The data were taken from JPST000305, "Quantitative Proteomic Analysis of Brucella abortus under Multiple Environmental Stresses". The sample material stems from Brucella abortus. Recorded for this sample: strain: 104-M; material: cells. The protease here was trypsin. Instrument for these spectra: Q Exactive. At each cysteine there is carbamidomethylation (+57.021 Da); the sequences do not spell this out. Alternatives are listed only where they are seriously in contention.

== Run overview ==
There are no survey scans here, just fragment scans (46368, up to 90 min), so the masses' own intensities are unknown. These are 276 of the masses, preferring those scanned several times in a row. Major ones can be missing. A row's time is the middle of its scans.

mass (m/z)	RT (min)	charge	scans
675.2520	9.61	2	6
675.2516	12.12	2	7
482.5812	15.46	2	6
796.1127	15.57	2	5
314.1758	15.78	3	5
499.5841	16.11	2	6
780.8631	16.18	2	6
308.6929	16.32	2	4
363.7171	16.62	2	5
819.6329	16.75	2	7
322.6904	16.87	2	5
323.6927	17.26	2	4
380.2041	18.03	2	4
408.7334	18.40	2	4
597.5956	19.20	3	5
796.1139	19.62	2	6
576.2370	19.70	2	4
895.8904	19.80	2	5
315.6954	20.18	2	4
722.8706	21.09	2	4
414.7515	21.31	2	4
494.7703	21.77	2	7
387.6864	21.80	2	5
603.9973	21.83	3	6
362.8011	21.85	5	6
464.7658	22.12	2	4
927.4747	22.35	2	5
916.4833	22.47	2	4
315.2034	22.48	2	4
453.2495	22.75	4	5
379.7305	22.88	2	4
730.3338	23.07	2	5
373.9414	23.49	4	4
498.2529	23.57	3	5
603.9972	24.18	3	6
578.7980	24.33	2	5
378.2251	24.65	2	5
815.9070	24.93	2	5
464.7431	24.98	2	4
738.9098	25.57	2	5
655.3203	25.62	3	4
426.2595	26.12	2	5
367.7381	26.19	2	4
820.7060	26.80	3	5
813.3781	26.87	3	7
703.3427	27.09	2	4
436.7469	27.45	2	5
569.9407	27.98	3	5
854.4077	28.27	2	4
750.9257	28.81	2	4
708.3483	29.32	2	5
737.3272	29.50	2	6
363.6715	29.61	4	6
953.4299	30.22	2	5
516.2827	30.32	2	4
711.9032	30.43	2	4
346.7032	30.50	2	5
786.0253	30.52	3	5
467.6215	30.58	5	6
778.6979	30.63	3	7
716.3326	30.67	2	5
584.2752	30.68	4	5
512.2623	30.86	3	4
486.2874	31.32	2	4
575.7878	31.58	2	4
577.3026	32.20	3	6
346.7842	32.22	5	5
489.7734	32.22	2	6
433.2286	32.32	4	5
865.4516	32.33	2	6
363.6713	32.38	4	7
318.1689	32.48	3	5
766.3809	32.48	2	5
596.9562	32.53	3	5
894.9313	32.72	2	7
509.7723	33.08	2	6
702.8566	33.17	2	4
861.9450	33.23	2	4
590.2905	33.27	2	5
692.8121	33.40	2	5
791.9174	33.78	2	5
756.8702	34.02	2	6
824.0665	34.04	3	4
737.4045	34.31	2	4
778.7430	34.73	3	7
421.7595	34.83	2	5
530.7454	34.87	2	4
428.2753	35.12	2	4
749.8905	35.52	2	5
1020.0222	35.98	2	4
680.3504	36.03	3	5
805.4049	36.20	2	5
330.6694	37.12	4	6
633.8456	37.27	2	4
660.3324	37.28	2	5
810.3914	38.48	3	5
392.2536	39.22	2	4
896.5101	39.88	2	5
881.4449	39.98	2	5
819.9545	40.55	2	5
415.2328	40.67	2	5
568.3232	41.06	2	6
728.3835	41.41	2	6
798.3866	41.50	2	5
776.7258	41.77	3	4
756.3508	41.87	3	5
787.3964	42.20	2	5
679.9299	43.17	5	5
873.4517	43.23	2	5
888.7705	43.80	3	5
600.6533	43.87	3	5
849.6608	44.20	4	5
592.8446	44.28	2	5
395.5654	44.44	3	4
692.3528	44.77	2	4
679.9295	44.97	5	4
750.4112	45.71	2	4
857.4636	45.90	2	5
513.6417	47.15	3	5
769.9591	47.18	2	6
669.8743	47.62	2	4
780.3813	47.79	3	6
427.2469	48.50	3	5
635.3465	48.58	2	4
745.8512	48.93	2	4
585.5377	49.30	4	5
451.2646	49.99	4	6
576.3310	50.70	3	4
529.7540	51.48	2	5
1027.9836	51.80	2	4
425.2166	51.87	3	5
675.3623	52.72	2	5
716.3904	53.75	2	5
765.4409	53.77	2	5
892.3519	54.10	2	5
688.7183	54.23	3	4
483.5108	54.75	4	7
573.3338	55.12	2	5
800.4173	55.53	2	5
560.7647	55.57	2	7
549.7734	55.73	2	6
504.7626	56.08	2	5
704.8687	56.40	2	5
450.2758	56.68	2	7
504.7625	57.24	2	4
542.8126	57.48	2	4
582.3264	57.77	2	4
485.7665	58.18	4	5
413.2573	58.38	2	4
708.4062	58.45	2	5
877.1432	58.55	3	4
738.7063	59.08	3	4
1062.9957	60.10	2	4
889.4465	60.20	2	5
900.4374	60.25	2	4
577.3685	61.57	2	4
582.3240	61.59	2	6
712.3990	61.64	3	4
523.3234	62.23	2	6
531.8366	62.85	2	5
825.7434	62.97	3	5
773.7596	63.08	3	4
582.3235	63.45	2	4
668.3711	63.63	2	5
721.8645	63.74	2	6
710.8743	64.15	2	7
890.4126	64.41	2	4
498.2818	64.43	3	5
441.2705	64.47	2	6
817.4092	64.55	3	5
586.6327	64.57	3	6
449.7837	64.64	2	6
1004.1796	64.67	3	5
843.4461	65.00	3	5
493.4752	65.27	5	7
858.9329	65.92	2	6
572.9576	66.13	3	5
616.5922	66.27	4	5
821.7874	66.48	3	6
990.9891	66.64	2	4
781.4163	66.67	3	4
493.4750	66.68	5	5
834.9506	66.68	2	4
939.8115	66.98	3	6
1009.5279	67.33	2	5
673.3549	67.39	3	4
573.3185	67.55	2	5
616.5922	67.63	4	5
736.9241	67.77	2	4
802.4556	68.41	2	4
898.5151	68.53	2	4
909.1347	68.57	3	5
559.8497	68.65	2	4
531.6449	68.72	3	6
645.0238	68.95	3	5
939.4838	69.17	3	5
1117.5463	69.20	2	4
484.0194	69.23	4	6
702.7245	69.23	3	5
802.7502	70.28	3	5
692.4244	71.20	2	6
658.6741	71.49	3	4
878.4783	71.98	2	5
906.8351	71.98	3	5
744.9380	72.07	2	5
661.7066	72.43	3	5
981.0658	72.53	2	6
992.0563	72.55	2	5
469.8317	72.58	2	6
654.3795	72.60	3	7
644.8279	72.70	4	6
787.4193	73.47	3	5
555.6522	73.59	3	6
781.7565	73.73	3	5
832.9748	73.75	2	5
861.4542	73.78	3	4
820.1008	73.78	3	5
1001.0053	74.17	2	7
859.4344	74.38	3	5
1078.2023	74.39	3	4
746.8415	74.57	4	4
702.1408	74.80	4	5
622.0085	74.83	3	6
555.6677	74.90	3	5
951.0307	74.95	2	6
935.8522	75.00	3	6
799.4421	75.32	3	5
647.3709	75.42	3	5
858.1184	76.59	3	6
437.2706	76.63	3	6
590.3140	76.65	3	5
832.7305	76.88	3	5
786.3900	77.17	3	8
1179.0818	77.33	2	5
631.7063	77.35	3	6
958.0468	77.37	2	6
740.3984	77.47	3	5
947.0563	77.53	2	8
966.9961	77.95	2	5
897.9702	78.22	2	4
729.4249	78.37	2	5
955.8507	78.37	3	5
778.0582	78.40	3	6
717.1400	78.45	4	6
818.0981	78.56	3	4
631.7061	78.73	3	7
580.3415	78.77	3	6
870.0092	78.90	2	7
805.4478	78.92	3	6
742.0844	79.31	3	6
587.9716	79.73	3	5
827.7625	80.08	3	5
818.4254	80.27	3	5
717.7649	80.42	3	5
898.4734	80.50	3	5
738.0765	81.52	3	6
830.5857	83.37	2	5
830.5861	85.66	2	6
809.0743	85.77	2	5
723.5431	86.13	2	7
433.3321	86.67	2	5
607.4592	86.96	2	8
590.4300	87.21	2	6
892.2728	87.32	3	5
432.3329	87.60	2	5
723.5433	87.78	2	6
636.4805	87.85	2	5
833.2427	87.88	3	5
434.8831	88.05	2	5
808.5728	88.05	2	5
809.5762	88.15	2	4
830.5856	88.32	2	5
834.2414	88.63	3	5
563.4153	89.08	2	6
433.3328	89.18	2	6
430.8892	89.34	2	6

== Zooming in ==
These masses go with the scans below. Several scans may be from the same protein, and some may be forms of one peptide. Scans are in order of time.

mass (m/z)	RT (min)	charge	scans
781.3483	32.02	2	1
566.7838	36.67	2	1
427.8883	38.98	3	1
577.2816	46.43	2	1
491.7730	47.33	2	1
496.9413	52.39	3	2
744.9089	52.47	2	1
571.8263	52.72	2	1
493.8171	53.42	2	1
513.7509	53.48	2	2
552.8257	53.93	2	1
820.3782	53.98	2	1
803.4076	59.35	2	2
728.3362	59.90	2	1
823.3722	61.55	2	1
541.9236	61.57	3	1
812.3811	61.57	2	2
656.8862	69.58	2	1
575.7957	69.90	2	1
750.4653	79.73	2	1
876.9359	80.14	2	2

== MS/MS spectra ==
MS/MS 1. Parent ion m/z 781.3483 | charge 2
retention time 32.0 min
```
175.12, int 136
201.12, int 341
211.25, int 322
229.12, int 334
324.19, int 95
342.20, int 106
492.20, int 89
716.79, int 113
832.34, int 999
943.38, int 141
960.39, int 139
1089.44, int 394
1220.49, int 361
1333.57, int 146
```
ID: EVLMEQPQDDSDR
Reliability: secure
From: HTH-type transcriptional regulator (BruAb2_0715, Q577R3)
Fragment ions: 175.12: y1 | 201.12: a2 | 229.12: b2 | 324.19: b3-18 | 342.20: b3 | 492.20: y4 | 832.34: y7 | 943.38: y8-17 | 960.39: y8 | 1089.44: y9 | 1220.49: y10 | 1333.57: y11

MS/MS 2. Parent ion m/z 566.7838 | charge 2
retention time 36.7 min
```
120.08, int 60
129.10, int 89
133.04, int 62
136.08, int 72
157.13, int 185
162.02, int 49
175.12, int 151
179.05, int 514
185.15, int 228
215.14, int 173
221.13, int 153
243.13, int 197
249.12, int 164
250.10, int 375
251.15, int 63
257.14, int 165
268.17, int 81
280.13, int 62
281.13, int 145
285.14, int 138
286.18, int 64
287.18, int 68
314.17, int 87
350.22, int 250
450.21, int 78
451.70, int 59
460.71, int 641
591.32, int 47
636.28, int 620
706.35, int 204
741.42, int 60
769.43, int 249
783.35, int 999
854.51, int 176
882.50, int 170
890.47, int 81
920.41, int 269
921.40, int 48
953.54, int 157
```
ID: VLHFGEMGSR
Reliability: secure
From: HTH-type transcriptional regulator (BruAb2_0715, Q577R3)
Fragment ions: 120.08: F immonium | 175.12: y1 | 251.15: LH internal | 257.14: HF-28 internal | 285.14: HF internal | 350.22: b3 | 450.21: y4 | 451.70: y8-18(2+) | 460.71: y8(2+) | 636.28: y6 | 783.35: y7 | 920.41: y8

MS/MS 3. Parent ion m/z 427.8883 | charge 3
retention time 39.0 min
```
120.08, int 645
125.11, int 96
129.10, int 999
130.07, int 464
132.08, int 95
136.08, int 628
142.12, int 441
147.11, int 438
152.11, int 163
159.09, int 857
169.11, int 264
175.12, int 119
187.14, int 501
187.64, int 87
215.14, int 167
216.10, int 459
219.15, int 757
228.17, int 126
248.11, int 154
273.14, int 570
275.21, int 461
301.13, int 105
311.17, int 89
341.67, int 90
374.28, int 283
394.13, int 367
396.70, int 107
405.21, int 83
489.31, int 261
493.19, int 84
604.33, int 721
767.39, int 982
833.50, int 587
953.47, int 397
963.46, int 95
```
ID: LTNWYDDVKK
Reliability: secure
From: HTH-type transcriptional regulator (BruAb2_0715, Q577R3)
Fragment ions: 129.10: y1-18 | 136.08: Y immonium | 147.11: y1 | 159.09: W immonium | 187.14: a2 | 187.64: y3(2+) | 215.14: b2 | 216.10: TN internal | 228.17: VK internal | 273.14: NW-28 internal | 275.21: y2 | 301.13: NW internal | 311.17: b3-18 | 374.28: y3 | 394.13: YDD internal | 489.31: y4 | 493.19: YDDV internal | 604.33: y5 | 767.39: y6 | 953.47: y7

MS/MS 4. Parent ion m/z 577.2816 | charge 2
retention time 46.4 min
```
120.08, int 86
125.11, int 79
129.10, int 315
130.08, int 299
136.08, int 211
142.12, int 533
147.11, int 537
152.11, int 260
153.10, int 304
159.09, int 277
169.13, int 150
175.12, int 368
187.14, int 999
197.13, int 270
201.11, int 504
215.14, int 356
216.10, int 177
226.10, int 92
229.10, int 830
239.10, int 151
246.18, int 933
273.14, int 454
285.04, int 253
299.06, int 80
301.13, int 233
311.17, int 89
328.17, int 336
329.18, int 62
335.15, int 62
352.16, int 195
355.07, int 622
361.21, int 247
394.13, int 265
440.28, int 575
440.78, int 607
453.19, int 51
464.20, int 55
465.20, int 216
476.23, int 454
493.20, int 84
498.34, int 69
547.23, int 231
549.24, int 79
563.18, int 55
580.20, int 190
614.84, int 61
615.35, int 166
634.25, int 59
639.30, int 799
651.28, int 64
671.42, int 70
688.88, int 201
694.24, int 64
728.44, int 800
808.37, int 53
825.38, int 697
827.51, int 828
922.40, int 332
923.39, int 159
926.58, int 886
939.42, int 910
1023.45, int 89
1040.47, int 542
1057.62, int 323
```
Relative to scan 3, the neutral mass is about 128.09 Da lighter. Recurring here: that scan's b2 and y1. Moved by the same mass: that scan's y3 to 246.18 (y2 here), y4 to 361.21 (y3 here), y5 to 476.23 (y4 here), y6 to 639.30 (y5 here), y7 to 825.38 (y6 here).
ID: LTNWYDDVK
Reliability: secure
From: HTH-type transcriptional regulator (BruAb2_0715, Q577R3)
Fragment ions: 129.10: y1-18 | 136.08: Y immonium | 147.11: y1 | 159.09: W immonium | 197.13: b2-18 | 215.14: b2 | 246.18: y2 | 311.17: b3-18 | 329.18: b3 | 361.21: y3 | 394.13: YDD internal | 464.20: NWY internal | 476.23: y4 | 493.20: YDDV internal | 580.20: WYDD internal | 639.30: y5 | 825.38: y6 | 922.40: y7-17 | 939.42: y7 | 1023.45: y8-17 | 1040.47: y8

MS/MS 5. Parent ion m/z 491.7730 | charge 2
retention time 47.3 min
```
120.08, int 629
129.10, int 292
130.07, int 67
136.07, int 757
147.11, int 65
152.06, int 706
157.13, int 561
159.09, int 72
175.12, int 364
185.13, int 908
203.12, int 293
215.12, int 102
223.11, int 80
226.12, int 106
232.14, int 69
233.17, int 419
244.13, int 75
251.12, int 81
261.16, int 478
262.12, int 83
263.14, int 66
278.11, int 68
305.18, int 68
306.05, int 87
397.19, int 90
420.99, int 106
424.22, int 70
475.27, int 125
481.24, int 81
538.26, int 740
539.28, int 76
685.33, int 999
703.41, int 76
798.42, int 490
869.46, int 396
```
ID: IAIFGGYNK
Reliability: secure
From: N-acetylneuraminate epimerase (nanM, Q577K1)
Fragment ions: 120.08: F immonium | 129.10: y1-18 | 147.11: y1 | 157.13: a2 | 185.13: b2 | 244.13: y2-17 | 261.16: y2 | 262.12: FGG internal | 278.11: YN internal | 424.22: y3 | 481.24: y4 | 538.26: y5 | 685.33: y6 | 798.42: y7 | 869.46: y8

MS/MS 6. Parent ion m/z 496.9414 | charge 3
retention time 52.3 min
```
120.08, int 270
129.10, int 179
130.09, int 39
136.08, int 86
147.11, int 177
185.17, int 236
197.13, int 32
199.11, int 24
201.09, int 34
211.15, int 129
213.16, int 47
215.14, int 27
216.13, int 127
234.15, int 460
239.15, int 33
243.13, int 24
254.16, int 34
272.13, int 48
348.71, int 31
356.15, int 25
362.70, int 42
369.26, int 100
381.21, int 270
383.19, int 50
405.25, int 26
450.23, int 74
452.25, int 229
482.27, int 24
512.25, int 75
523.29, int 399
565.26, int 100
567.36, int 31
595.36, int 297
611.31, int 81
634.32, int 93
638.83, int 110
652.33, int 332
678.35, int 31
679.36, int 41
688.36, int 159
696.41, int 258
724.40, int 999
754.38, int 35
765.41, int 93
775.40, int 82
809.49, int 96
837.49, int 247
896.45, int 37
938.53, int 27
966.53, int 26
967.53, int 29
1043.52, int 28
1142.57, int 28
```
ID: LVRPEELEAAFSK
Reliability: secure
From: Ubiquinone biosynthesis O-methyltransferase (ubiG, Q2YLN5)
Fragment ions: 120.08: F immonium | 129.10: y1-18 | 130.09: y1-17 | 147.11: y1 | 185.17: a2 | 201.09: EA internal | 213.16: b2 | 215.14: EL-28 internal | 216.13: y2-18 | 234.15: y2 | 243.13: EL internal | 254.16: RP internal | 272.13: EAA internal | 356.15: PEE internal | 362.70: b6(2+) | 369.26: b3 | 381.21: y3 | 452.25: y4 | 482.27: VRPE internal | 512.25: y9(2+) | 523.29: y5 | 595.36: b5 | 634.32: y6-18 | 638.83: y11(2+) | 652.33: y6 | 679.36: y12-18(2+) | 688.36: y12(2+) | 696.41: a6 | 724.40: b6 | 765.41: y7 | 809.49: a7 | 837.49: b7 | 938.53: a8 | 966.53: b8 | 967.53: b8 iso1

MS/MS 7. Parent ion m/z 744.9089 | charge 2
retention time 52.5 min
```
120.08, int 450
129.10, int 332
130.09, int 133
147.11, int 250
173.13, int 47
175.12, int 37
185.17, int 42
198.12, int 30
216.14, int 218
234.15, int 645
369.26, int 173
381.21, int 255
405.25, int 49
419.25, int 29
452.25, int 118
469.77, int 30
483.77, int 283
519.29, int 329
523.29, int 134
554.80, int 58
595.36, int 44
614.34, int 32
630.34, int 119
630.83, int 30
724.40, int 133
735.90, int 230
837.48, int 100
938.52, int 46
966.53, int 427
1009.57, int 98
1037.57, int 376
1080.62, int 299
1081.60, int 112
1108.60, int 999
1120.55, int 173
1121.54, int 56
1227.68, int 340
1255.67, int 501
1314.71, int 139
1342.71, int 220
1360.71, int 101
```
The same neutral mass as scan 6, at another charge and at about the same time. Shared peaks include that scan's b6, b7, b8, y1, y2, y3, y4 and y5.
ID: LVRPEELEAAFSK
Reliability: secure
From: Ubiquinone biosynthesis O-methyltransferase (ubiG, Q2YLN5)
Fragment ions: 120.08: F immonium | 129.10: y1-18 | 130.09: y1-17 | 147.11: y1 | 185.17: a2 | 216.14: y2-18 | 234.15: y2 | 369.26: b3 | 381.21: y3 | 419.25: b7(2+) | 452.25: y4 | 483.77: b8(2+) | 519.29: b9(2+) | 523.29: y5 | 554.80: b10(2+) | 595.36: b5 | 724.40: b6 | 735.90: prec-18(2+) | 837.48: b7 | 966.53: b8 | 1009.57: a9 | 1037.57: b9 | 1108.60: b10 | 1120.55: y10 | 1227.68: a11 | 1255.67: b11 | 1314.71: a12 | 1342.71: b12

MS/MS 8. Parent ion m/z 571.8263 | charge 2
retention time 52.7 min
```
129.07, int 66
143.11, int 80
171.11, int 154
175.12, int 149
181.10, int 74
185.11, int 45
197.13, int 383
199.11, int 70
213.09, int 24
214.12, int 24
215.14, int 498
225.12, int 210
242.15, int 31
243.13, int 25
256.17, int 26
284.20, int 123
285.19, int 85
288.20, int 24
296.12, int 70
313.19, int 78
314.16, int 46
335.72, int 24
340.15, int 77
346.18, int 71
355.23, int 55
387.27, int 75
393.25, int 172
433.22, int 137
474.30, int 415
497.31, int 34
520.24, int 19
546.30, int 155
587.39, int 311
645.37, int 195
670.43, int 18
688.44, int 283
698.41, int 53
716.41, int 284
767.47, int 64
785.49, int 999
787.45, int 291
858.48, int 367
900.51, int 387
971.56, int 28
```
ID: EIDPTLSVLR
Reliability: secure
From: HTH-type transcriptional regulator (BruAb2_0715, Q577R3)
Fragment ions: 175.12: y1 | 181.10: PT-18 internal | 199.11: PT internal | 213.09: DP internal | 215.14: a2 | 225.12: b2-18 | 243.13: b2 | 285.19: y5-18(2+) | 288.20: y2 | 335.72: y6-18(2+) | 340.15: b3-18 | 387.27: y3 | 393.25: y7(2+) | 474.30: y4 | 587.39: y5 | 670.43: y6-18 | 688.44: y6 | 767.47: y7-18 | 785.49: y7 | 900.51: y8
Apparently also in the isolation window: GLIAAAVLSGNR/2 at m/z 571.34, with 171.11: b2 | 284.20: b3 | 346.18: y3 | 355.23: b4 | 433.22: y4 | 497.31: b6 | 546.30: y5 | 645.37: y6 | 716.41: y7 | 787.45: y8 | 858.48: y9 | 971.56: y10

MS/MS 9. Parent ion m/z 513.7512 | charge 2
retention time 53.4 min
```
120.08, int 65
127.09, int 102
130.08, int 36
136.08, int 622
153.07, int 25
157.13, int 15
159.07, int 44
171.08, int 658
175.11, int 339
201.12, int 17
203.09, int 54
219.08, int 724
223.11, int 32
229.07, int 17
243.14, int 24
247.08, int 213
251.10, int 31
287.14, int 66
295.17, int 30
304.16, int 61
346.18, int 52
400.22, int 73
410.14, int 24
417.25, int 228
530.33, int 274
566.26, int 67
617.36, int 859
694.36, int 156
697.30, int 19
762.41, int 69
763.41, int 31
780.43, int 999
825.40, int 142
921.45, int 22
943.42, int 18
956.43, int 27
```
ID: DMYSLIER
Reliability: secure
From: HTH-type transcriptional regulator (BruAb2_0715, Q577R3)
Fragment ions: 136.08: Y immonium | 201.12: SL internal | 219.08: a2 | 223.11: YS-28 internal | 229.07: b2-18 | 243.14: IE internal | 247.08: b2 | 251.10: YS internal | 287.14: y2-17 | 304.16: y2 | 400.22: y3-17 | 410.14: b3 | 417.25: y3 | 530.33: y4 | 617.36: y5 | 762.41: y6-18 | 763.41: y6-17 | 780.43: y6

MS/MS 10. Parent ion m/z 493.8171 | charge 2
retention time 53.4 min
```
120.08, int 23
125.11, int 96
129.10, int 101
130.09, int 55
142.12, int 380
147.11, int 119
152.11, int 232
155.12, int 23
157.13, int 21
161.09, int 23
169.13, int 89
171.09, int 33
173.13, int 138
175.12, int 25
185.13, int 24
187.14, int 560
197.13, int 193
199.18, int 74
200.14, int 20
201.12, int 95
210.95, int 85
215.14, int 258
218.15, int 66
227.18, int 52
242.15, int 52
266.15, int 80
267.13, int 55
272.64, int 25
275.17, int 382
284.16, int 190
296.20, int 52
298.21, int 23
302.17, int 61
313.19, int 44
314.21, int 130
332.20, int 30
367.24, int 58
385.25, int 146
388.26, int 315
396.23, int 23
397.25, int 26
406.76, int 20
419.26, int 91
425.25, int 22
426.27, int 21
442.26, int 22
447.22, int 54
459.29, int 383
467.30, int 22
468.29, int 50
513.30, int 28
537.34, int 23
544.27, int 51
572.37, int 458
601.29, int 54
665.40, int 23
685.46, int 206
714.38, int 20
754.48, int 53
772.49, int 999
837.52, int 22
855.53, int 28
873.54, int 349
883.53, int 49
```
ID: LTSLLALGAK
Reliability: secure
From: HTH-type transcriptional regulator (BruAb2_0715, Q577R3)
Fragment ions: 129.10: y1-18 | 130.09: y1-17 | 147.11: y1 | 157.13: LA-28 internal | 185.13: LA internal | 187.14: a2 | 197.13: b2-18 | 199.18: LL-28 internal | 200.14: y2-18 | 201.12: y2-17 | 215.14: b2 | 218.15: y2 | 227.18: LL internal | 242.15: ALG internal | 275.17: y3 | 284.16: b3-18 | 296.20: SLL-18 internal | 298.21: LLA internal | 302.17: b3 | 313.19: ALGA internal | 314.21: SLL internal | 385.25: SLLA internal | 388.26: y4 | 397.25: b4-18 | 442.26: y5-17 | 459.29: y5 | 572.37: y6 | 685.46: y7 | 754.48: y8-18 | 772.49: y8 | 855.53: y9-18 | 873.54: y9

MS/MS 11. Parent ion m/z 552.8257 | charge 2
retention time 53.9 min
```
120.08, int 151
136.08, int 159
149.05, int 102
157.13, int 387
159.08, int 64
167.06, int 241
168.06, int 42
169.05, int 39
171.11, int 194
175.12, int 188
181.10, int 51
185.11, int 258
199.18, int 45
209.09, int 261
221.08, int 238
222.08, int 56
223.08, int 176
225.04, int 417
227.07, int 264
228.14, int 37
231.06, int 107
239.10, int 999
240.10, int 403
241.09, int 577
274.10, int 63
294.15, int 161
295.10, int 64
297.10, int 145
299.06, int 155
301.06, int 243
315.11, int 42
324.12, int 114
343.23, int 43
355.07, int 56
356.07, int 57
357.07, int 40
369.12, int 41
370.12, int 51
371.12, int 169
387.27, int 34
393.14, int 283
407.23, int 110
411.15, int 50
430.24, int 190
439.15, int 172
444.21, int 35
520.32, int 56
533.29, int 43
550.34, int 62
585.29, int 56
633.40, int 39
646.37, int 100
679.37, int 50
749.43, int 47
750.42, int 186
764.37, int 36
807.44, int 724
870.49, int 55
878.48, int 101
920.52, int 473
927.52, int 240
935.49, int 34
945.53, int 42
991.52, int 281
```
ID: AIIGAEYVLR
Reliability: secure
From: Ubiquinone biosynthesis O-methyltransferase (ubiG, Q2YLN5)
Fragment ions: 136.08: Y immonium | 157.13: a2 | 175.12: y1 | 387.27: y3 | 550.34: y4 | 679.37: y5 | 750.42: y6 | 807.44: y7 | 920.52: y8

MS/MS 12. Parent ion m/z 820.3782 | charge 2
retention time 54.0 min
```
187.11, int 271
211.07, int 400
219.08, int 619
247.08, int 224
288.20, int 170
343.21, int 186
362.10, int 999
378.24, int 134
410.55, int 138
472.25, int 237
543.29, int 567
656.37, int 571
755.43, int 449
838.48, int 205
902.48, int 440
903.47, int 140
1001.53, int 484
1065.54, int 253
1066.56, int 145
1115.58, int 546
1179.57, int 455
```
ID: DMDVNYM(ox)VLAERPA
Reliability: secure
From: Ubiquinone biosynthesis O-methyltransferase (ubiG, Q2YLN5)
Fragment ions: 187.11: y2 | 219.08: a2 | 247.08: b2 | 343.21: y3 | 362.10: b3 | 472.25: y4 | 543.29: y5 | 656.37: y6 | 755.43: y7 | 838.48: y8-64 | 902.48: y8 | 1065.54: y9 | 1115.58: y10-64 | 1179.57: y10

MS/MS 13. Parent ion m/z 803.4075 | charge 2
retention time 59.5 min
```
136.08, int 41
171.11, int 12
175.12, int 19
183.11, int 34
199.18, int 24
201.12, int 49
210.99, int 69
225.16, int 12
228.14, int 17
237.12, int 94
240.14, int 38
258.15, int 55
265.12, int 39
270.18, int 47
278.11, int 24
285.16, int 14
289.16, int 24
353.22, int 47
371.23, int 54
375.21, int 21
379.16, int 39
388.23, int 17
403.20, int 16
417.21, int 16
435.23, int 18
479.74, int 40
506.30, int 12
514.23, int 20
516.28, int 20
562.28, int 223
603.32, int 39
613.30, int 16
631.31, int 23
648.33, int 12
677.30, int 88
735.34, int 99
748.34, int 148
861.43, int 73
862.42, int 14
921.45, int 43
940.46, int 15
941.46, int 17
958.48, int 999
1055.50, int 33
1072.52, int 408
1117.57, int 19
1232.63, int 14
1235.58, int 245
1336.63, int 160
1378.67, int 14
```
ID: LGVTYNPLADSWNR
Reliability: secure
From: Ubiquinone biosynthesis O-methyltransferase (ubiG, Q2YLN5)
Fragment ions: 136.08: Y immonium | 171.11: b2 | 175.12: y1 | 183.11: VT-18 internal | 201.12: VT internal | 237.12: TY-28 internal | 240.14: GVT-18 internal | 258.15: GVT internal | 265.12: TY internal | 270.18: b3 | 278.11: YN internal | 289.16: y2 | 353.22: b4-18 | 371.23: b4 | 379.16: TYN internal | 479.74: y8(2+) | 516.28: b5-18 | 562.28: y4 | 631.31: b6-17 | 648.33: b6 | 677.30: y5 | 748.34: y6 | 861.43: y7 | 940.46: y8-18 | 941.46: y8-17 | 958.48: y8 | 1055.50: y9-17 | 1072.52: y9 | 1235.58: y10 | 1336.63: y11

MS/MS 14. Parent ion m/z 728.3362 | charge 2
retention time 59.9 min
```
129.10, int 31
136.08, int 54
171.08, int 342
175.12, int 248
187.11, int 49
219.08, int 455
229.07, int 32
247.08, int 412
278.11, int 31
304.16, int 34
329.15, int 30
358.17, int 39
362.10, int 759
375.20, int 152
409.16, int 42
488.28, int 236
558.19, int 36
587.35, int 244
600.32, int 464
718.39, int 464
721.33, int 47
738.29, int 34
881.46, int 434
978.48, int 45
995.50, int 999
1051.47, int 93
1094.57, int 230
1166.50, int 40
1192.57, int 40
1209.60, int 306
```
Against scan 12, this peptide measures about 184.08 Da lighter. Shared peaks include that scan's b2 and b3. Moved by the same mass: that scan's y8 to 718.39 (y6 here), y9 to 881.46 (y7 here), y10 to 995.50 (y8 here).
ID: DMDVNYMVLAER
Reliability: secure
From: Ubiquinone biosynthesis O-methyltransferase (ubiG, Q2YLN5)
Fragment ions: 136.08: Y immonium | 175.12: y1 | 219.08: a2 | 229.07: b2-18 | 247.08: b2 | 278.11: NY internal | 304.16: y2 | 329.15: DVN internal | 358.17: y3-17 | 362.10: b3 | 375.20: y3 | 409.16: NYM internal | 488.28: y4 | 558.19: b5-17 | 587.35: y5 | 718.39: y6 | 881.46: y7 | 978.48: y8-17 | 995.50: y8 | 1094.57: y9 | 1192.57: y10-17 | 1209.60: y10

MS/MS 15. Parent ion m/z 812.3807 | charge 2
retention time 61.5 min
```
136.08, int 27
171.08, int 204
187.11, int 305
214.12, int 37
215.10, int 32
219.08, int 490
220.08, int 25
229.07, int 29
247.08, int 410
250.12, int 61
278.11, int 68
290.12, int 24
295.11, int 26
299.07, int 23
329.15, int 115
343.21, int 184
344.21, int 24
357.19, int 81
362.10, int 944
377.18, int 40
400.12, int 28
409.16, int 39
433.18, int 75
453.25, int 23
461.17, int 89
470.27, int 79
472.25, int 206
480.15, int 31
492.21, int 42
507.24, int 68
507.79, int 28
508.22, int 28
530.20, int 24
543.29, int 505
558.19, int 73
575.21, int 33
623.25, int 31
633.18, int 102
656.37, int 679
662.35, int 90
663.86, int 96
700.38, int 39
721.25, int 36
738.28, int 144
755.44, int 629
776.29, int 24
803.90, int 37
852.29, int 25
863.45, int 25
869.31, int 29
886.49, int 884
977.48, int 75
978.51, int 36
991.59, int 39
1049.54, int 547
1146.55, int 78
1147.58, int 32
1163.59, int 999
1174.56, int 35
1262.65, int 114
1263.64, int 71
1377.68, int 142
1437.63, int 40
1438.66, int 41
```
Against scan 12, this peptide measures about 15.99 Da lighter. Recurring here: scan 12's b2, b3, y2, y3, y4, y5, y6 and y7. Shifted by that mass: scan 12's y8 to 886.49, y9 to 1049.54, y10 to 1163.59.
ID: DMDVNYMVLAERPA
Reliability: secure
From: Ubiquinone biosynthesis O-methyltransferase (ubiG, Q2YLN5)
Fragment ions: 136.08: Y immonium | 187.11: y2 | 214.12: VN internal | 215.10: DV internal | 219.08: a2 | 229.07: b2-18 | 247.08: b2 | 250.12: NY-28 internal | 278.11: NY internal | 295.11: YM internal | 329.15: DVN internal | 343.21: y3 | 357.19: AER internal | 362.10: b3 | 377.18: VNY internal | 409.16: NYM internal | 433.18: a4 | 461.17: b4 | 470.27: LAER internal | 472.25: y4 | 492.21: DVNY internal | 508.22: VNYM internal | 543.29: y5 | 558.19: b5-17 | 575.21: b5 | 656.37: y6 | 721.25: b6-17 | 738.28: b6 | 755.44: y7 | 852.29: b7-17 | 869.31: b7 | 886.49: y8 | 1049.54: y9 | 1146.55: y10-17 | 1163.59: y10 | 1262.65: y11 | 1377.68: y12

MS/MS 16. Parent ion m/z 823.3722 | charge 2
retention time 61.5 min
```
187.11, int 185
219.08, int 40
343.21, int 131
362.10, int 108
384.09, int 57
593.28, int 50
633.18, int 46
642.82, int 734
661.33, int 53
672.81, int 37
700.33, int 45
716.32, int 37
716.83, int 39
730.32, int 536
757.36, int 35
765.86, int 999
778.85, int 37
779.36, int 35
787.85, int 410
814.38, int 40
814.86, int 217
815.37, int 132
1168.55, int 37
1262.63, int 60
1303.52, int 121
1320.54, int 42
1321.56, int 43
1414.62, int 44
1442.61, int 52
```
Compared with scan 15, this peptide measures about 21.98 Da heavier. The peaks in common include that scan's b3, y2 and y3.
ID: DMDVNYMVLAERPA and a sodium ion in place of a proton (+21.982 Da), position not fixed by the fragments
Reliability: probable
From: Ubiquinone biosynthesis O-methyltransferase (ubiG, Q2YLN5)
Fragment ions: 187.11: y2 | 219.08: a2 | 343.21: y3 | 362.10: b3 | 593.28: y10(2+) | 642.82: y11(2+) | 661.33: y6-17 | 700.33: y12(2+) | 730.32: b12(2+) | 757.36: y13-17(2+) | 765.86: y13(2+) | 778.85: b13(2+) | 814.38: prec-18(2+) | 814.86: prec-17(2+) | 1168.55: y10-17 | 1303.52: b11 | 1442.61: b12-17

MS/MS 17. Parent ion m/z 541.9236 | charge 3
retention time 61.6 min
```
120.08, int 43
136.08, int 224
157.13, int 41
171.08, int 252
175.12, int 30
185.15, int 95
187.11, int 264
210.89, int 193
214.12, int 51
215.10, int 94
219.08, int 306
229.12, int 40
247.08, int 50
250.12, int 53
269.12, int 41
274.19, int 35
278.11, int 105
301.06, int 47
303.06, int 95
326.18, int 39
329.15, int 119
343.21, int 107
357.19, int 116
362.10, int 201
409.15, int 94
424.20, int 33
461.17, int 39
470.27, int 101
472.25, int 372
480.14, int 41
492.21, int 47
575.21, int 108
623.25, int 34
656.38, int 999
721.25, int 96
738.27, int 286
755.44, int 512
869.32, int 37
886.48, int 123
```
Same neutral mass as scan 15, in a different charge state and at about the same time. The peaks in common include scan 15's b6, b7, y2, y3, y4, y6, y7 and y8.
ID: DMDVNYMVLAERPA
Reliability: secure
From: Ubiquinone biosynthesis O-methyltransferase (ubiG, Q2YLN5)
Fragment ions: 136.08: Y immonium | 187.11: y2 | 214.12: VN internal | 215.10: DV internal | 219.08: a2 | 247.08: b2 | 250.12: NY-28 internal | 278.11: NY internal | 326.18: y3-17 | 329.15: DVN internal | 343.21: y3 | 357.19: AER internal | 362.10: b3 | 409.15: NYM internal | 461.17: b4 | 470.27: LAER internal | 472.25: y4 | 492.21: DVNY internal | 575.21: b5 | 656.38: y6 | 721.25: b6-17 | 738.27: b6 | 755.44: y7 | 869.32: b7 | 886.48: y8

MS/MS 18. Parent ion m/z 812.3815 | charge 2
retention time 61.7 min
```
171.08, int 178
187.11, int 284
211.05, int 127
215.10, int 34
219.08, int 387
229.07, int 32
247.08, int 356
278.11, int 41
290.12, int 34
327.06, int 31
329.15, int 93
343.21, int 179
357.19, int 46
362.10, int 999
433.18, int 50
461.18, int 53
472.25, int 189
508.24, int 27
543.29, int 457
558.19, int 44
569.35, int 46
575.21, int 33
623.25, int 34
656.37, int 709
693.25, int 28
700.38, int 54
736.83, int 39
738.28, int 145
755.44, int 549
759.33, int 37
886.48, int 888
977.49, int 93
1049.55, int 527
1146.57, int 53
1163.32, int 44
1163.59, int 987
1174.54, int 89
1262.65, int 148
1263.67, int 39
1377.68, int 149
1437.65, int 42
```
Same neutral mass as scan 17, in a different charge state and at about the same time. Shared peaks include scan 17's b5, b6, y2, y3, y4, y6, y7 and y8.
ID: DMDVNYMVLAERPA
Reliability: secure
From: Ubiquinone biosynthesis O-methyltransferase (ubiG, Q2YLN5)
Fragment ions: 187.11: y2 | 215.10: DV internal | 219.08: a2 | 229.07: b2-18 | 247.08: b2 | 278.11: NY internal | 329.15: DVN internal | 343.21: y3 | 357.19: AER internal | 362.10: b3 | 433.18: a4 | 461.18: b4 | 472.25: y4 | 543.29: y5 | 558.19: b5-17 | 575.21: b5 | 656.37: y6 | 738.28: b6 | 755.44: y7 | 759.33: b13-17(2+) | 886.48: y8 | 1049.55: y9 | 1146.57: y10-17 | 1163.59: y10 | 1262.65: y11 | 1377.68: y12 | 1437.65: b12

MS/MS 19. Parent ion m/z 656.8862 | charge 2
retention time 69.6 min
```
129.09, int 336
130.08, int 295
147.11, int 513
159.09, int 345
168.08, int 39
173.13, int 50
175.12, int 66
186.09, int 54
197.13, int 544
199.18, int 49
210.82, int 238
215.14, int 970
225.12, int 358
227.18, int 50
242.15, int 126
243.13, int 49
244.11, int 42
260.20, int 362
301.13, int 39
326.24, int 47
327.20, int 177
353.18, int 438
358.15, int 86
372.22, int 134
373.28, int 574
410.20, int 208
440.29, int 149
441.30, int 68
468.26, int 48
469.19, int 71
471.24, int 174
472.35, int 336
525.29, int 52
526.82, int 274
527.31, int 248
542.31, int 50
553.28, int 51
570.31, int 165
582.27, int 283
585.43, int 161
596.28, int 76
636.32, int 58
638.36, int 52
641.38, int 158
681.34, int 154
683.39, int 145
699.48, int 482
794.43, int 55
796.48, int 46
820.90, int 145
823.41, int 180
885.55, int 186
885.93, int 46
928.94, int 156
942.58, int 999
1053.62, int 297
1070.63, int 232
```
ID: ELQGWNLVLLK
Reliability: secure
From: HTH-type transcriptional regulator (BruAb2_0715, Q577R3)
Fragment ions: 147.11: y1 | 159.09: W immonium | 186.09: QG internal | 199.18: LL-28 internal | 215.14: a2 | 225.12: b2-18 | 227.18: LL internal | 242.15: LQ internal | 243.13: b2 | 260.20: y2 | 301.13: WN internal | 326.24: LVL internal | 327.20: NLV internal | 353.18: b3-18 | 358.15: GWN internal | 373.28: y3 | 410.20: b4-18 | 440.29: NLVL internal | 471.24: GWNL internal | 472.35: y4 | 527.31: y9-17(2+) | 585.43: y5 | 596.28: b5-18 | 699.48: y6 | 823.41: b7-18 | 885.55: y7 | 942.58: y8 | 1053.62: y9-17 | 1070.63: y9

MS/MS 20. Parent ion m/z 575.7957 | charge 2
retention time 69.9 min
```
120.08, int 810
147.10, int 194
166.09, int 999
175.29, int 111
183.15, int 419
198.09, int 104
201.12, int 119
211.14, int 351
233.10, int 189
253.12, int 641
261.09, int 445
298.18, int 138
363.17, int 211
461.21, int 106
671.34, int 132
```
ID: MELSPIVQSF
Reliability: secure
From: HTH-type transcriptional regulator (BruAb2_0715, Q577R3)
Fragment ions: 120.08: F immonium | 166.09: y1 | 183.15: PI-28 internal | 201.12: LS internal | 211.14: PI internal | 233.10: a2 | 253.12: y2 | 261.09: b2 | 298.18: LSP internal | 363.17: y3-18 | 461.21: b4 | 671.34: b6

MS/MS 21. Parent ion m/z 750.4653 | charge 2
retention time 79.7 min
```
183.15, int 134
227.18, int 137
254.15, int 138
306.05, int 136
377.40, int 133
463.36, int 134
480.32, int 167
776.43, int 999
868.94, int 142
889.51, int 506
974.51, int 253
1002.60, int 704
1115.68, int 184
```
ID: IASILLIPYELVR
Reliability: probable
From: Transcriptional regulator, AraC family (BruAb1_0333, Q57F51)
Fragment ions: 227.18: IL internal | 254.15: b3-18 | 480.32: b5-18 | 776.43: y6 | 889.51: y7 | 1002.60: y8 | 1115.68: y9

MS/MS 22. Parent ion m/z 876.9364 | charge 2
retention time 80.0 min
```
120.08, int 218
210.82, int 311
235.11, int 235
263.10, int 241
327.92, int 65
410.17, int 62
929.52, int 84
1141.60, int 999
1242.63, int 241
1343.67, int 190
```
ID: DFFTTPDDVWQILR
Reliability: probable
From: HTH-type transcriptional regulator (BruAb2_0715, Q577R3)
Fragment ions: 120.08: F immonium | 235.11: a2 | 263.10: b2 | 410.17: b3 | 929.52: y7 | 1141.60: y9 | 1242.63: y10 | 1343.67: y11

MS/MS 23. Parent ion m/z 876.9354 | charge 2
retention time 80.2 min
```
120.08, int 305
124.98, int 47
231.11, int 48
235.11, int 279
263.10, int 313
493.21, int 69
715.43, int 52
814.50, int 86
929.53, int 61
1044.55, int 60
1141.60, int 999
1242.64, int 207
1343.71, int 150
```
The same precursor as scan 22 and at about the same time. Recurring here: scan 22's b2, y7, y9 and y10.
ID: DFFTTPDDVWQILR
Reliability: secure
From: HTH-type transcriptional regulator (BruAb2_0715, Q577R3)
Fragment ions: 120.08: F immonium | 235.11: a2 | 263.10: b2 | 493.21: b4-18 | 715.43: y5 | 814.50: y6 | 929.53: y7 | 1044.55: y8 | 1141.60: y9 | 1242.64: y10 | 1343.71: y11

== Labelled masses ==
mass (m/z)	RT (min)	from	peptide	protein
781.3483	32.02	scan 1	EVLMEQPQDDSDR	HTH-type transcriptional regulator (Q577R3)
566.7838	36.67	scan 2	VLHFGEMGSR	HTH-type transcriptional regulator (Q577R3)
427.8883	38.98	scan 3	LTNWYDDVKK	HTH-type transcriptional regulator (Q577R3)
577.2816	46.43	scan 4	LTNWYDDVK	HTH-type transcriptional regulator (Q577R3)
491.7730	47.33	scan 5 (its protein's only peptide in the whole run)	IAIFGGYNK	nanM (rests on one peptide)
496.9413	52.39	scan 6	LVRPEELEAAFSK	ubiG
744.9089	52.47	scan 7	LVRPEELEAAFSK	ubiG
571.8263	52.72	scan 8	EIDPTLSVLR	HTH-type transcriptional regulator (Q577R3)
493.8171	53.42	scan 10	LTSLLALGAK	HTH-type transcriptional regulator (Q577R3)
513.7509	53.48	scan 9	DMYSLIER	HTH-type transcriptional regulator (Q577R3)
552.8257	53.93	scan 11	AIIGAEYVLR	ubiG
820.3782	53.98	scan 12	DMDVNYM(ox)VLAERPA	ubiG
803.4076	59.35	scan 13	LGVTYNPLADSWNR	ubiG
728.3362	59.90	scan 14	DMDVNYMVLAER	ubiG
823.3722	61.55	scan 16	DMDVNYMVLAERPA and a sodium ion in place of a proton (+21.982 Da), position not fixed by the fragments	ubiG
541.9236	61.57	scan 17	DMDVNYMVLAERPA	ubiG
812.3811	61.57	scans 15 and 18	DMDVNYMVLAERPA	ubiG
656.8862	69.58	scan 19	ELQGWNLVLLK	HTH-type transcriptional regulator (Q577R3)
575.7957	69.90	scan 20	MELSPIVQSF	HTH-type transcriptional regulator (Q577R3)
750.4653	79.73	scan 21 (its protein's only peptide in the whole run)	IASILLIPYELVR	Transcriptional regulator, AraC family (Q57F51) (rests on one peptide)
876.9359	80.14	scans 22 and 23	DFFTTPDDVWQILR	HTH-type transcriptional regulator (Q577R3)

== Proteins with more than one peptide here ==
- Scans 1, 2, 3, 4, 8, 9, 10, 19, 20, 22 and 23: 10 peptides of HTH-type transcriptional regulator (BruAb2_0715, Q577R3). These scans cover residues 1-20, 63-73, 81-94, 104-126, 134-151 and 157-166 of its 194 residues.
- Scans 6, 7, 11, 12, 13, 14, 15, 16, 17 and 18: 5 peptides of Ubiquinone biosynthesis O-methyltransferase (ubiG, Q2YLN5). These scans cover residues 177-186, 198-210, 219-232 and 235-248 of its 248 residues.